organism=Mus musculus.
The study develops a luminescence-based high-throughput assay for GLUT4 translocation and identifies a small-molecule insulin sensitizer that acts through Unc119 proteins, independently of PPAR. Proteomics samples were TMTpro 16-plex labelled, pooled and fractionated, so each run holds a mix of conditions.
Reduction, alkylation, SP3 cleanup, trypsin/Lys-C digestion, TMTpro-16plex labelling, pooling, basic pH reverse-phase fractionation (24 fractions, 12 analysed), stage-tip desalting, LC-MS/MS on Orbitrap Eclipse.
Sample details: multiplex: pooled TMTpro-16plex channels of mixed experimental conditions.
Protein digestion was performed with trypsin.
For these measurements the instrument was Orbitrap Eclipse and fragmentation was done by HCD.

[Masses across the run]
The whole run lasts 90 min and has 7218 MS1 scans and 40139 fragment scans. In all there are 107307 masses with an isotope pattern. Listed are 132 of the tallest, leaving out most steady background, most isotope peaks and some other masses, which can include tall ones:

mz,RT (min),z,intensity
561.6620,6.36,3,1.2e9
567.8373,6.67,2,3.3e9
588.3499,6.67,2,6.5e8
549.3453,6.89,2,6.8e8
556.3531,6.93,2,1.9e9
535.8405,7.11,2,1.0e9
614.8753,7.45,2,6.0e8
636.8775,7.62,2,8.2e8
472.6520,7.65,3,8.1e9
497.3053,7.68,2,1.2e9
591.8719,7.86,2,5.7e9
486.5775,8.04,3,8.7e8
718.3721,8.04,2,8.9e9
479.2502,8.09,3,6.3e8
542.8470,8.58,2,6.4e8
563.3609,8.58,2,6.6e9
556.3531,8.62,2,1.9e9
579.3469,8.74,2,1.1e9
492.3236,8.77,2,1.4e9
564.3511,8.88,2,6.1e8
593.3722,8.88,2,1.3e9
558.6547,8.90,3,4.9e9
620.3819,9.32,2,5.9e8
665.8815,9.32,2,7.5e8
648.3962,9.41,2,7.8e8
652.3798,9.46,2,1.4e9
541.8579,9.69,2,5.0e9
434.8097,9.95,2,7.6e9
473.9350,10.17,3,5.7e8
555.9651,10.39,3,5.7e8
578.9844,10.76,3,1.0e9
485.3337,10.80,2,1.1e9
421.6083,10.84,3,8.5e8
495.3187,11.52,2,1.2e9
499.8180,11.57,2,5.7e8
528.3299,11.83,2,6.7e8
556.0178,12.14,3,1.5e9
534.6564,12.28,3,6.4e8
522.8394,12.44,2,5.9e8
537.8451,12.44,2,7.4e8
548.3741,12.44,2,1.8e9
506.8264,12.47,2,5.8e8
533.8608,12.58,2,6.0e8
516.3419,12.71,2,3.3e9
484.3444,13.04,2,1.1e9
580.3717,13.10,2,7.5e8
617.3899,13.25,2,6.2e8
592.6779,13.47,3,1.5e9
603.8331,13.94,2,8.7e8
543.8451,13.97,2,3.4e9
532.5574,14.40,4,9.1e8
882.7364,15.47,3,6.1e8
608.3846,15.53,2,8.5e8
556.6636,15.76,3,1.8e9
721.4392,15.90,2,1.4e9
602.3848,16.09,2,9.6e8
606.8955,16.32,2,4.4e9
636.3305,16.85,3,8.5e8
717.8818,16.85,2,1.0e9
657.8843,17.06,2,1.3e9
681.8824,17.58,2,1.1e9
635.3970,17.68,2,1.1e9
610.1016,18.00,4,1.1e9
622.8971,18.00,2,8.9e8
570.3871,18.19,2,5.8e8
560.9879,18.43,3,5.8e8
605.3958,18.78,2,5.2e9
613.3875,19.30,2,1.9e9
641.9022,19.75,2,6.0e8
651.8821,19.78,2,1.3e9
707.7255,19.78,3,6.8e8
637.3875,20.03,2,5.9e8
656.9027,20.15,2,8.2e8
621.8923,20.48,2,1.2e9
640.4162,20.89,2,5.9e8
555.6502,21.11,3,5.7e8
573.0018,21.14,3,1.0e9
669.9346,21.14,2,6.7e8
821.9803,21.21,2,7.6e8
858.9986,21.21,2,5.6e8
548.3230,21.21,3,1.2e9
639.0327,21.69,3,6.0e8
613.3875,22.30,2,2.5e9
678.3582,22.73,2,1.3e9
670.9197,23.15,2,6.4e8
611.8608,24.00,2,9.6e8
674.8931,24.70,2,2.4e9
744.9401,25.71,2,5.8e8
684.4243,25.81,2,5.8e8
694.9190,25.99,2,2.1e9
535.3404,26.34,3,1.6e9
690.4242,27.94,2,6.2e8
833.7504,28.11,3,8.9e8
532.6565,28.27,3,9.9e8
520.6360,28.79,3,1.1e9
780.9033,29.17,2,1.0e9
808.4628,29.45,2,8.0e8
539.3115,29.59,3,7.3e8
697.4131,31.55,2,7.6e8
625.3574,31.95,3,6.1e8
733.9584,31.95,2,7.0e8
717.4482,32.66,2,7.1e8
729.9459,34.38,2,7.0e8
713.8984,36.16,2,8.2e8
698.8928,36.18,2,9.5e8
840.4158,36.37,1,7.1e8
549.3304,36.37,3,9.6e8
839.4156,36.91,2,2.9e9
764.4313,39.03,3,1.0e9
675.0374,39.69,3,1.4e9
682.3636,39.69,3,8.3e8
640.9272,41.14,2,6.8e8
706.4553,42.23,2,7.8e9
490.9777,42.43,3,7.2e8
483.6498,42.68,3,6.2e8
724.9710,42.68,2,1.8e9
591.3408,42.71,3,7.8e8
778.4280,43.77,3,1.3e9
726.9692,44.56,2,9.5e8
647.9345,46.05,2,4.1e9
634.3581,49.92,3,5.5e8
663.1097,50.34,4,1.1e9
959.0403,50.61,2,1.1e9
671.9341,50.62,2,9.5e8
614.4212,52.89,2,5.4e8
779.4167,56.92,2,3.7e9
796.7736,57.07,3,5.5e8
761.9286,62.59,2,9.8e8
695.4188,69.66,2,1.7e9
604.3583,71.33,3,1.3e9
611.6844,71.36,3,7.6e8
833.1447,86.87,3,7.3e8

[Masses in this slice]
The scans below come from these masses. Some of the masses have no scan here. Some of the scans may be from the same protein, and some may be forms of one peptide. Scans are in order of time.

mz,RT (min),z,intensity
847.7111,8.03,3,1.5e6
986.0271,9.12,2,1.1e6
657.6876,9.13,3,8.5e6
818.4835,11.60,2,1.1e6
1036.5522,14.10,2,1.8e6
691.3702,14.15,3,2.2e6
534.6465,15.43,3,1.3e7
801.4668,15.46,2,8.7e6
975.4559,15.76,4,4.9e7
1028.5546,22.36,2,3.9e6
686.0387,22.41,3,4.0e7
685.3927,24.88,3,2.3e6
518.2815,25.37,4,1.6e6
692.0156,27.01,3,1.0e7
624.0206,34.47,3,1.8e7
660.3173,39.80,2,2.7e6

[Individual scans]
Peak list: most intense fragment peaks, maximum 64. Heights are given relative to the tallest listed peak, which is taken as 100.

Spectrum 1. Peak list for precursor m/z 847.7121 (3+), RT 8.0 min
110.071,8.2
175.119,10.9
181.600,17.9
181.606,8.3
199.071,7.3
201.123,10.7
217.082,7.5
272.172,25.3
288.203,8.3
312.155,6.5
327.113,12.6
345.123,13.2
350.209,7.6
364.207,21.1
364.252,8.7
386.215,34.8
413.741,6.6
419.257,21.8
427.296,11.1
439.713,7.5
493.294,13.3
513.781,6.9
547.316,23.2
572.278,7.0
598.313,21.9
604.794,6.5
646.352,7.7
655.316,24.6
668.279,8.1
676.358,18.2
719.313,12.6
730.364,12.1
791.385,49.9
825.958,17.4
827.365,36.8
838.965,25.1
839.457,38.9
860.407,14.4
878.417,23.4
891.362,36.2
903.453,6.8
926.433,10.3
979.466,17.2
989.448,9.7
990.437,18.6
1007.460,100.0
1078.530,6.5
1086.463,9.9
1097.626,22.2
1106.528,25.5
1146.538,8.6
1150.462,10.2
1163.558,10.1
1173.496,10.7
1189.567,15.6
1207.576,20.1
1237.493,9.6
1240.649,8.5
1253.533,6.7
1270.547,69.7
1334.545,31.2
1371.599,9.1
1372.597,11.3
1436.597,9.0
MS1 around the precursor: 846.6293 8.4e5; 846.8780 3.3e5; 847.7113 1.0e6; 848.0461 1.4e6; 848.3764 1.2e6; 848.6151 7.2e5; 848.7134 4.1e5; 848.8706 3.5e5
Peptide: [TMTpro]-NQEDSEVTPSC[Carbamidomethyl]VGDM[Oxidation]ADNPR (confidence 99%)
From: Septin-9 (Septin9, Q80UG5)
Annotation: 175.119 (y1); 199.071 (internal SE-H2O); 201.123 (internal VT); 217.082 (internal SE); 272.172 (y2); 327.113 (internal PSC[Carbamidomethyl]-H2O); 345.123 (internal PSC[Carbamidomethyl]); 386.215 (y3); 419.257 (b1); 547.316 (b2); 572.278 (y5); 655.316 (y6-CH4SO); 676.358 (b3); 719.313 (y6); 791.385 (b4); 827.365 (y8-CH4SO); 860.407 (b5-H2O); 878.417 (b5); 891.362 (y8); 926.433 (y9-CH4SO); 979.466 (a6); 989.448 (b6-H2O); 990.437 (y9); 1007.460 (b6); 1078.530 (a7); 1086.463 (y10-CH4SO); 1106.528 (b7); 1150.462 (y10); 1173.496 (y11-CH4SO); 1189.567 (b8-H2O); 1207.576 (b8); 1237.493 (y11); 1270.547 (y12-CH4SO); 1334.545 (y12); 1371.599 (y13-CH4SO); 1372.597 (y13-CH4SO 13C)

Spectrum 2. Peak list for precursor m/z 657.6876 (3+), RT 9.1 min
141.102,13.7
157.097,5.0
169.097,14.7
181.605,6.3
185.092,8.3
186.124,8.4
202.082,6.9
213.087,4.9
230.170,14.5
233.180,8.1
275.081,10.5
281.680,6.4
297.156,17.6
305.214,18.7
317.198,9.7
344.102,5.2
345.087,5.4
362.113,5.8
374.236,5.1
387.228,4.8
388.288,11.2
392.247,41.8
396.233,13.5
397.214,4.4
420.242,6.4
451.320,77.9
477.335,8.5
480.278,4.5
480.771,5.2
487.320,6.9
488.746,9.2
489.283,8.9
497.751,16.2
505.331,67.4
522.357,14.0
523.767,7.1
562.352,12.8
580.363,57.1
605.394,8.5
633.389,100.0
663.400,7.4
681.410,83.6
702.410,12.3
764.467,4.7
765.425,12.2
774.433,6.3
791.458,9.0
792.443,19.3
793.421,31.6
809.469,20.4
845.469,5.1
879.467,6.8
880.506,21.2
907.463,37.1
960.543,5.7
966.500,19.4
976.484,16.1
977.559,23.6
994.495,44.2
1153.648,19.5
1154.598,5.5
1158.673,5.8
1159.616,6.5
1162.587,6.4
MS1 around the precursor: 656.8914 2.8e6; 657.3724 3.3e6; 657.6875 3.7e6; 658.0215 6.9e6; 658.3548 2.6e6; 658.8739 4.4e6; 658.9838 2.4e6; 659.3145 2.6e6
Peptide: [TMTpro]-SLQC[Carbamidomethyl]NSPAQTEK[TMTpro] (confidence 99%)
From: CGG triplet repeat-binding protein 1 (Cggbp1, Q8BHG9)
Annotation: 141.102 (internal PA-CO); 157.097 (internal SP-CO); 169.097 (internal PA); 185.092 (internal SP); 202.082 (internal NS); 275.081 (internal C[Carbamidomethyl]N); 281.680 (y2-H2O^2+); 297.156 (internal PAQ); 305.214 (cleaved tag); 344.102 (internal C[Carbamidomethyl]NS-H2O); 362.113 (internal C[Carbamidomethyl]NS); 392.247 (b1); 396.233 (y4-H2O^2+); 451.320 (y1); 477.335 (a2); 480.278 (y6-H2O^2+); 480.771 (y6-NH3^2+); 487.320 (b2-H2O); 489.283 (y6^2+); 505.331 (b2); 562.352 (y2-H2O); 580.363 (y2); 605.394 (a3); 633.389 (b3); 663.400 (y3-H2O); 681.410 (y3); 765.425 (a4); 791.458 (y4-H2O); 792.443 (y4-NH3); 793.421 (b4); 809.469 (y4); 879.467 (a5); 880.506 (y5); 907.463 (b5); 966.500 (a6); 976.484 (b6-H2O); 977.559 (y6); 994.495 (b6); 1162.587 (b8)

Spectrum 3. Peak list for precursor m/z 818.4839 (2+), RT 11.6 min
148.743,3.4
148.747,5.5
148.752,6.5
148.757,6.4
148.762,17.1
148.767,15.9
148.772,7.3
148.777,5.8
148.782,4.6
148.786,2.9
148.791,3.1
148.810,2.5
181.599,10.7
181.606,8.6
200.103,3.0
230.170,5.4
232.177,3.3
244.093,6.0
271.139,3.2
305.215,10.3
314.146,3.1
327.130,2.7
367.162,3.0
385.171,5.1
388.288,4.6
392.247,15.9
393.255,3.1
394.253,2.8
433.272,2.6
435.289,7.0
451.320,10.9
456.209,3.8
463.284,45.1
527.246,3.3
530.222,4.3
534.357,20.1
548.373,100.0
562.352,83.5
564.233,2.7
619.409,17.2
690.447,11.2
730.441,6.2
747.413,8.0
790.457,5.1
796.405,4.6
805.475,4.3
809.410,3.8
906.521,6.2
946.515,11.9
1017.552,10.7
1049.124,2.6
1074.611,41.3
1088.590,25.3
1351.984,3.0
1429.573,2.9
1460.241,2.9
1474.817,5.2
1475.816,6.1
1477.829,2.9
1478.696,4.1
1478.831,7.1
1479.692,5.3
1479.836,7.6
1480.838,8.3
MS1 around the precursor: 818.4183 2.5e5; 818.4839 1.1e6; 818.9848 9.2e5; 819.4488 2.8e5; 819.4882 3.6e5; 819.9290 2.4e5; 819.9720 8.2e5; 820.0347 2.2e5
Peptide: [TMTpro]-SAVPATDAAPK[TMTpro] (confidence 99%)
From: Septin-9 (Septin9, Q80UG5)
Annotation: 305.215 (cleaved tag); 385.171 (internal PATD); 392.247 (b1); 435.289 (a2); 451.320 (y1); 456.209 (internal PATDA); 463.284 (b2); 527.246 (internal PATDAA); 534.357 (a3); 548.373 (y2); 562.352 (b3); 619.409 (y3); 690.447 (y4); 730.441 (b5); 805.475 (y5); 906.521 (y6); 946.515 (b7); 1017.552 (b8); 1074.611 (y8); 1088.590 (b9)

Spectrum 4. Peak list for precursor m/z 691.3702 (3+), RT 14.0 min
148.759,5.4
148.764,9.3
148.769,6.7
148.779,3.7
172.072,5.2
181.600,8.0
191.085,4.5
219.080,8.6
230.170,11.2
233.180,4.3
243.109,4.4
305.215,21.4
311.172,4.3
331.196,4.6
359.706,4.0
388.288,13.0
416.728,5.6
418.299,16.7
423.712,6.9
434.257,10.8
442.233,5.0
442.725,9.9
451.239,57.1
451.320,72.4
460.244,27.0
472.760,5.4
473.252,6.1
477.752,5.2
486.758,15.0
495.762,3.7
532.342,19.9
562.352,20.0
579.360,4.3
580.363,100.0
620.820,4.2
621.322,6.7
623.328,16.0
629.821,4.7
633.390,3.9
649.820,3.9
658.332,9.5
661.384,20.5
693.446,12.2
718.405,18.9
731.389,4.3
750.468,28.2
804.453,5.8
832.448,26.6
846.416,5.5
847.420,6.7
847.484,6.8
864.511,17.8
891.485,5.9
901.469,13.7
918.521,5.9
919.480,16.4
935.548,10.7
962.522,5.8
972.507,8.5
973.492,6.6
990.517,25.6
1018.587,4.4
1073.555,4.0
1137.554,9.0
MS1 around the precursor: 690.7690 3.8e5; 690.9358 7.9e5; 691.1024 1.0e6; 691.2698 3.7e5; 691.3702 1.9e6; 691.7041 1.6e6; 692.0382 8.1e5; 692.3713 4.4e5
Peptide: [TMTpro]-LNEGNSAM[Oxidation]ANGIEK[TMTpro] (confidence 99%)
From: Septin-9 (Septin9, Q80UG5)
Annotation: 172.072 (internal GN); 191.085 (internal AM[Oxidation]-CO); 219.080 (internal AM[Oxidation]); 243.109 (internal ANG); 305.215 (cleaved tag); 418.299 (b1); 451.320 (y1); 532.342 (b2); 562.352 (y2-H2O); 580.363 (y2); 633.390 (a3); 661.384 (b3); 693.446 (y3); 718.405 (b4); 750.468 (y4); 804.453 (a5); 832.448 (b5); 847.484 (y5-NH3); 864.511 (y5); 891.485 (a6); 901.469 (b6-H2O); 918.521 (y6-NH3); 919.480 (b6); 935.548 (y6); 962.522 (a7); 972.507 (b7-H2O); 973.492 (b7-NH3); 990.517 (b7); 1018.587 (y7-CH4SO); 1073.555 (b8-CH4SO); 1137.554 (b8)

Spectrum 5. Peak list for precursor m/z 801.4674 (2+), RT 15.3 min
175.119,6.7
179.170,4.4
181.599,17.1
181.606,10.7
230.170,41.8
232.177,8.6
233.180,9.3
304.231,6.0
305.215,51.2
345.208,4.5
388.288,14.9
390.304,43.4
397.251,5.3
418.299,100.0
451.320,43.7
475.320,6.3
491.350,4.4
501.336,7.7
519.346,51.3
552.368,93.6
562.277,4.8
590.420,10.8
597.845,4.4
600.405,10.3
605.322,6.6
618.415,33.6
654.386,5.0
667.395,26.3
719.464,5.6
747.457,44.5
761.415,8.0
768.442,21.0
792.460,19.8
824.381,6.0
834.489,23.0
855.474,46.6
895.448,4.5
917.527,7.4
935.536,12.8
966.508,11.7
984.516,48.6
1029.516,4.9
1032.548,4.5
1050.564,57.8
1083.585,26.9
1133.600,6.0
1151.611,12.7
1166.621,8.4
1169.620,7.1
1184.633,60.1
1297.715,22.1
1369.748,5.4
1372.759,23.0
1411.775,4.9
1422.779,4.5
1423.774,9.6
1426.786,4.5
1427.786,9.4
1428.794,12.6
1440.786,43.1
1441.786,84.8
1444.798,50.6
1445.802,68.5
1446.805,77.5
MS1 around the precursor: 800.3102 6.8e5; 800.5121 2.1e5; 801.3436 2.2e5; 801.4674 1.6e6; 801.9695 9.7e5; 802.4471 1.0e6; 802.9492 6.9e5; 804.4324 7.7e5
Peptide: [TMTpro]-ITVESTDTK[TMTpro] (confidence 99%)
From: PWWP domain-containing DNA repair factor 3B (Pwwp3b, Q4VA55)
Annotation: 305.215 (cleaved tag); 390.304 (a1); 418.299 (b1); 451.320 (y1); 491.350 (a2); 501.336 (b2-H2O); 519.346 (b2); 552.368 (y2); 590.420 (a3); 600.405 (b3-H2O); 618.415 (b3); 667.395 (y3); 719.464 (a4); 747.457 (b4); 768.442 (y4); 792.460 (prec-H2O^2+); 834.489 (b5); 855.474 (y5); 917.527 (b6-H2O); 935.536 (b6); 966.508 (y6-H2O); 984.516 (y6); 1032.548 (b7-H2O); 1050.564 (b7); 1083.585 (y7); 1133.600 (b8-H2O); 1151.611 (b8); 1166.621 (y8-H2O); 1184.633 (y8)

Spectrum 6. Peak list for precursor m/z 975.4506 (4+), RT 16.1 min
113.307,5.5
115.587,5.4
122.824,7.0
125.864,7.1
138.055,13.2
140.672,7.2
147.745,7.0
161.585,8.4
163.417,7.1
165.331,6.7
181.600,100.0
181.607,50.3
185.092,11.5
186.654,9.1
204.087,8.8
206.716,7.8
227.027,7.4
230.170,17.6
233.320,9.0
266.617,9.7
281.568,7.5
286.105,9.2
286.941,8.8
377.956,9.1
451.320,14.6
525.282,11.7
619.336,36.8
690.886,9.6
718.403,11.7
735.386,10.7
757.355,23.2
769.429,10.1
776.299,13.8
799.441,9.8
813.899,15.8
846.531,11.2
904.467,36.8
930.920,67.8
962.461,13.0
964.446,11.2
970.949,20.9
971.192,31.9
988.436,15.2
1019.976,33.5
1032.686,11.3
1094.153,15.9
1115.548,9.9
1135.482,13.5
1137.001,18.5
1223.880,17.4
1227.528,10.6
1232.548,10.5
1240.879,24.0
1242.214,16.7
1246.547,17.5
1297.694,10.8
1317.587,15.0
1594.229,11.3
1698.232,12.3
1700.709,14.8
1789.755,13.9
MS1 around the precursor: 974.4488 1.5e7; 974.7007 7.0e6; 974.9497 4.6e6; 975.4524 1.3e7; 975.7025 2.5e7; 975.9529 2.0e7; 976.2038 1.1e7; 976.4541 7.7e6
Peptide: no confident match

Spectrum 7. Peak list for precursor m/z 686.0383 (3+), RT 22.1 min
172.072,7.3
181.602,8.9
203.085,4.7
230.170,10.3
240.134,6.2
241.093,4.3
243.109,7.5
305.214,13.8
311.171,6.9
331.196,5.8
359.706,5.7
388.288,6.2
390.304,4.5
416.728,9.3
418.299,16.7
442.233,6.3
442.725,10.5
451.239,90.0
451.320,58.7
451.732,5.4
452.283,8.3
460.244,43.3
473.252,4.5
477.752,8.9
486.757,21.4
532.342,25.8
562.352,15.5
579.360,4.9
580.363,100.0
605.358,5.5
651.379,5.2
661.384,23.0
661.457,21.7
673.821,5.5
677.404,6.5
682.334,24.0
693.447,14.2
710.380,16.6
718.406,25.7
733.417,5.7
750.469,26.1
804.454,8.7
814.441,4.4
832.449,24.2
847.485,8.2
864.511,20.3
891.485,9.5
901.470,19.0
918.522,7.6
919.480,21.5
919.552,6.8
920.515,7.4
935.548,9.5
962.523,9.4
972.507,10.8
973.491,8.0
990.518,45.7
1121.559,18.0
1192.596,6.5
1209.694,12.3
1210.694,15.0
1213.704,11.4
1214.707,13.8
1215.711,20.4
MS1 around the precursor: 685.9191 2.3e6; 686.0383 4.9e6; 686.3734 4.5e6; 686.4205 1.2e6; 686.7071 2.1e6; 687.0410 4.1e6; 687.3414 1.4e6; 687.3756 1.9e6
Against scan 4, the neutral mass is about 16.00 Da lighter. Recurring here: that scan's b6, b7, y1, y2, y3, y4, y5 and y6. Moved by the same mass: that scan's b8 to 1121.559.
Peptide: [TMTpro]-LNEGNSAMANGIEK[TMTpro] (confidence 99%)
From: Septin-9 (Septin9, Q80UG5)
Annotation: 172.072 (internal GN); 203.085 (internal AM); 243.109 (internal ANG); 305.214 (cleaved tag); 390.304 (a1); 418.299 (b1); 451.320 (y1); 532.342 (b2); 562.352 (y2-H2O); 580.363 (y2); 661.384 (b3); 693.447 (y3); 718.406 (b4); 750.469 (y4); 804.454 (a5); 814.441 (b5-H2O); 832.449 (b5); 847.485 (y5-NH3); 864.511 (y5); 891.485 (a6); 901.470 (b6-H2O); 918.522 (y6-NH3); 919.480 (b6); 935.548 (y6); 962.523 (a7); 972.507 (b7-H2O); 973.491 (b7-NH3); 990.518 (b7); 1121.559 (b8); 1192.596 (b9)

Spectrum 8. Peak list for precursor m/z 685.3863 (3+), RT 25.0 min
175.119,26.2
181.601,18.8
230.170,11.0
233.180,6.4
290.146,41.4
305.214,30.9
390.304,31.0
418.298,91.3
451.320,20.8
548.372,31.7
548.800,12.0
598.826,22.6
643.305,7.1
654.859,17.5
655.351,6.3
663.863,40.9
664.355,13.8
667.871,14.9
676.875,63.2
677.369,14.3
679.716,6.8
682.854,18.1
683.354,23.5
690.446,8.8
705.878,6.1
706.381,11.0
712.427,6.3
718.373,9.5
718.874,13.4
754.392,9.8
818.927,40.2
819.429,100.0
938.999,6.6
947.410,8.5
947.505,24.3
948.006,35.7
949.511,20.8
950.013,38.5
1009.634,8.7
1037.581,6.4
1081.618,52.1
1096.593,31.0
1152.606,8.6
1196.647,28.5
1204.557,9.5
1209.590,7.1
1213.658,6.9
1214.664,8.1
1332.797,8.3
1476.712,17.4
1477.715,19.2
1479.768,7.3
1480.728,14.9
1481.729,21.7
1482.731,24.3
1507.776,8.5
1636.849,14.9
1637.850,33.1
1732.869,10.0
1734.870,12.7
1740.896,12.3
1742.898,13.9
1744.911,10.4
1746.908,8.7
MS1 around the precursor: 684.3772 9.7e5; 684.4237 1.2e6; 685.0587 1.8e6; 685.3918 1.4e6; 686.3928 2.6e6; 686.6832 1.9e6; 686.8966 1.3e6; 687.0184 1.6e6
Compared with scan 3, the neutral mass is about 418.18 Da heavier. The peaks in common include scan 3's y1, y2 and y4.
Peptide: [TMTpro]-IPEGSAVPATDAAPK[TMTpro] + a sodium ion in place of a proton (+21.982 Da) (site open) (confidence 90%)
From: Septin-9 (Septin9, Q80UG5)
Annotation: 305.214 (cleaved tag); 390.304 (a1); 418.298 (b1); 451.320 (y1); 548.372 (y2); 548.800 (y8^2+); 677.369 (y11^2+); 679.716 (prec-NH3^3+); 690.446 (y4); 705.878 (y12^2+); 818.927 (y14^2+); 1096.593 (y8); 1636.849 (y14)

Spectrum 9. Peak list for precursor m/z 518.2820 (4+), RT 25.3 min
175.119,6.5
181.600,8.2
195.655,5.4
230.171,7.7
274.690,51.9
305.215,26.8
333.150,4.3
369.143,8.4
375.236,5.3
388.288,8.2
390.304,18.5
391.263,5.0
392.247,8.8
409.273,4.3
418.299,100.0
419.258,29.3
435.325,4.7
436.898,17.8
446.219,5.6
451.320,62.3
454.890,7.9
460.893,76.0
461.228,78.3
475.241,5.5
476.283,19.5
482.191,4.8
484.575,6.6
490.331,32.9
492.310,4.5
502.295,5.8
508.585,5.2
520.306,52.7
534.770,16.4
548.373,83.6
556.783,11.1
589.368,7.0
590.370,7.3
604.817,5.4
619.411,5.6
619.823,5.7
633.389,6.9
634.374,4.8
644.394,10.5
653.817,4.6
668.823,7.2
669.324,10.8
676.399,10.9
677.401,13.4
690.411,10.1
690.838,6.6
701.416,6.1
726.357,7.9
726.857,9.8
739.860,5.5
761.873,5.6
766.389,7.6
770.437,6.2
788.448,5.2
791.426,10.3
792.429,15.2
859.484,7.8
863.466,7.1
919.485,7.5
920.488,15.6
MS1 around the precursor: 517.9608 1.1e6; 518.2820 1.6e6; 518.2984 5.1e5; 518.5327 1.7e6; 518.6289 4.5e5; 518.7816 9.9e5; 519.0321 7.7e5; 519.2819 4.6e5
Relative to scan 8, the neutral mass is about 15.96 Da heavier. Shared peaks include scan 8's b1, y1 and y2. Shifted by that mass, divided by the ion's charge: scan 8's y8^2+ to 556.783.
Peptide: [TMTpro]-IPEGSAVPATDAAPK[TMTpro] with a calcium ion in place of two protons (+37.947 Da) (unlocalised) (confidence 90%)
From: Septin-9 (Septin9, Q80UG5)
Annotation: 274.690 (y2^2+); 305.215 (cleaved tag); 390.304 (a1); 418.299 (b1); 451.320 (y1); 548.373 (y2); 556.783 (y8^2+); 619.411 (y3); 644.394 (b3); 701.416 (b4); 770.437 (b5-H2O); 788.448 (b5); 859.484 (b6)

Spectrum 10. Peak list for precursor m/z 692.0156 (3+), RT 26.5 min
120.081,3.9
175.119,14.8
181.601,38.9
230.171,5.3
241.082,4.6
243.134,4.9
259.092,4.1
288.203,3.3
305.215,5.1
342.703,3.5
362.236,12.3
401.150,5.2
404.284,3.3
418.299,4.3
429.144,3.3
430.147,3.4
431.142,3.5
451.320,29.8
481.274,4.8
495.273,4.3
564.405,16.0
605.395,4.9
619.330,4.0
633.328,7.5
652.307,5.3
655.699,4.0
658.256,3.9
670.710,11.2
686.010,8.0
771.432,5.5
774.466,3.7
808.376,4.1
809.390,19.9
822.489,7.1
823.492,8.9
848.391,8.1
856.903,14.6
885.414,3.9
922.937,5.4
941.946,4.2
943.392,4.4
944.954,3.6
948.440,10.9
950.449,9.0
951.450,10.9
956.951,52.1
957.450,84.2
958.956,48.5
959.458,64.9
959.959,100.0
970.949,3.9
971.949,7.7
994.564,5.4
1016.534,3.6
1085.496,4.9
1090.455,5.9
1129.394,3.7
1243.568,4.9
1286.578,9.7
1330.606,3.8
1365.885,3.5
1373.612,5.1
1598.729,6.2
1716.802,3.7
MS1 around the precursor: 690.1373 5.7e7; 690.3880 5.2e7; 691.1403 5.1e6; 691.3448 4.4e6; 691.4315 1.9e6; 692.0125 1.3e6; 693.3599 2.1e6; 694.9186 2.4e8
Peptide: [TMTpro]-GPPQSPVFEGVYNNSR with a sodium ion in place of a proton (+21.982 Da); the site is not settled (confidence 40%)
From: Ataxin-2-like protein (Atxn2l, Q7TQH0), if the peptide is right
Annotation: 120.081 (F immonium); 175.119 (y1); 305.215 (cleaved tag); 362.236 (b1); 652.307 (y11^2+); 686.010 (prec-H2O^3+); 771.432 (b5); 808.376 (y14^2+); 809.390 (y7); 848.391 (y15-NH3^2+); 856.903 (y15^2+); 943.392 (y8-NH3); 1090.455 (y9-NH3); 1286.578 (y11-NH3); 1373.612 (y12-NH3); 1598.729 (y14-NH3)

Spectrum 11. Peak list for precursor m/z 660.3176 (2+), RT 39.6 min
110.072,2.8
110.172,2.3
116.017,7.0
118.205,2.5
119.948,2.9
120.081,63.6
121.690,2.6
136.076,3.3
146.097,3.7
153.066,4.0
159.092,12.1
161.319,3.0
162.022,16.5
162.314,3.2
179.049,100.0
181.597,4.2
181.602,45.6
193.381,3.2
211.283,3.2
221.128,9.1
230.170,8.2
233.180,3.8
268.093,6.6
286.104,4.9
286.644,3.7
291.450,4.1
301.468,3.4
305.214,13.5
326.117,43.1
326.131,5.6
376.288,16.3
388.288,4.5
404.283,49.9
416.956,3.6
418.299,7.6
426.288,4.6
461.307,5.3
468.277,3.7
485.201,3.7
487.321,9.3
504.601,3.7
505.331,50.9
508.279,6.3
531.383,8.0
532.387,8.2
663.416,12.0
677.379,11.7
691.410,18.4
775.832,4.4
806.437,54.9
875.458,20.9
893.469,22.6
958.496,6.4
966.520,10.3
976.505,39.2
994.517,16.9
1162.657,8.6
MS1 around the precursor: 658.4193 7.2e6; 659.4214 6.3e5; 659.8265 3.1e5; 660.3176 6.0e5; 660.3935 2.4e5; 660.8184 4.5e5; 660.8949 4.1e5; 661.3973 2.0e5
Peptide: [TMTpro]-VTWDSTFC[Carbamidomethyl] (confidence 99%)
From: Coronin-1B (Coro1b, Q9WUM3)
Annotation: 120.081 (F immonium); 159.092 (W immonium); 179.049 (y1); 305.214 (cleaved tag); 326.117 (y2); 376.288 (a1); 404.283 (b1); 487.321 (b2-H2O); 505.331 (b2); 663.416 (a3); 691.410 (b3); 806.437 (b4); 875.458 (b5-H2O); 893.469 (b5); 966.520 (a6); 976.505 (b6-H2O); 994.517 (b6)

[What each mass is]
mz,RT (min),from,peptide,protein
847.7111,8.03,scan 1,[TMTpro]-NQEDSEVTPSC[Carbamidomethyl]VGDM[Oxidation]ADNPR,Septin9
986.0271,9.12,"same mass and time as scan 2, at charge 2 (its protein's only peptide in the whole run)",[TMTpro]-SLQC[Carbamidomethyl]NSPAQTEK[TMTpro],Cggbp1 (rests on one peptide)
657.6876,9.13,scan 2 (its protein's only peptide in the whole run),[TMTpro]-SLQC[Carbamidomethyl]NSPAQTEK[TMTpro],Cggbp1 (rests on one peptide)
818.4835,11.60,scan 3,[TMTpro]-SAVPATDAAPK[TMTpro],Septin9
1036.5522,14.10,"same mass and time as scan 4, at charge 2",[TMTpro]-LNEGNSAM[Oxidation]ANGIEK[TMTpro],Septin9
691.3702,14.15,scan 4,[TMTpro]-LNEGNSAM[Oxidation]ANGIEK[TMTpro],Septin9
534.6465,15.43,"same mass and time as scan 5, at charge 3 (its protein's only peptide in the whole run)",[TMTpro]-ITVESTDTK[TMTpro],Pwwp3b (rests on one peptide)
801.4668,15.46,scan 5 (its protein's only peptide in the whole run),[TMTpro]-ITVESTDTK[TMTpro],Pwwp3b (rests on one peptide)
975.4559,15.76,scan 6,no label,-
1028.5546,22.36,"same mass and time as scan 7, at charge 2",[TMTpro]-LNEGNSAMANGIEK[TMTpro],Septin9
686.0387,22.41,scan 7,[TMTpro]-LNEGNSAMANGIEK[TMTpro],Septin9
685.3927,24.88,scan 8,"[TMTpro]-IPEGSAVPATDAAPK[TMTpro] plus a sodium ion in place of a proton (+21.982 Da), site not determined",Septin9
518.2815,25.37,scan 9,[TMTpro]-IPEGSAVPATDAAPK[TMTpro] with a calcium ion in place of two protons (+37.947 Da); the site is not settled,Septin9
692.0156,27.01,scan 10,[TMTpro]-GPPQSPVFEGVYNNSR with a sodium ion in place of a proton (+21.982 Da); the site is not settled (only a guess),"Atxn2l, if the peptide is right"
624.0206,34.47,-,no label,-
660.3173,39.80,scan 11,[TMTpro]-VTWDSTFC[Carbamidomethyl],Coro1b

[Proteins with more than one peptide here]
- Scans 1, 3, 4, 7, 8 and 9: 4 peptides of Septin-9 (Septin9, Q80UG5). These scans cover residues 173-187, 236-255 and 563-576 of its 583 residues.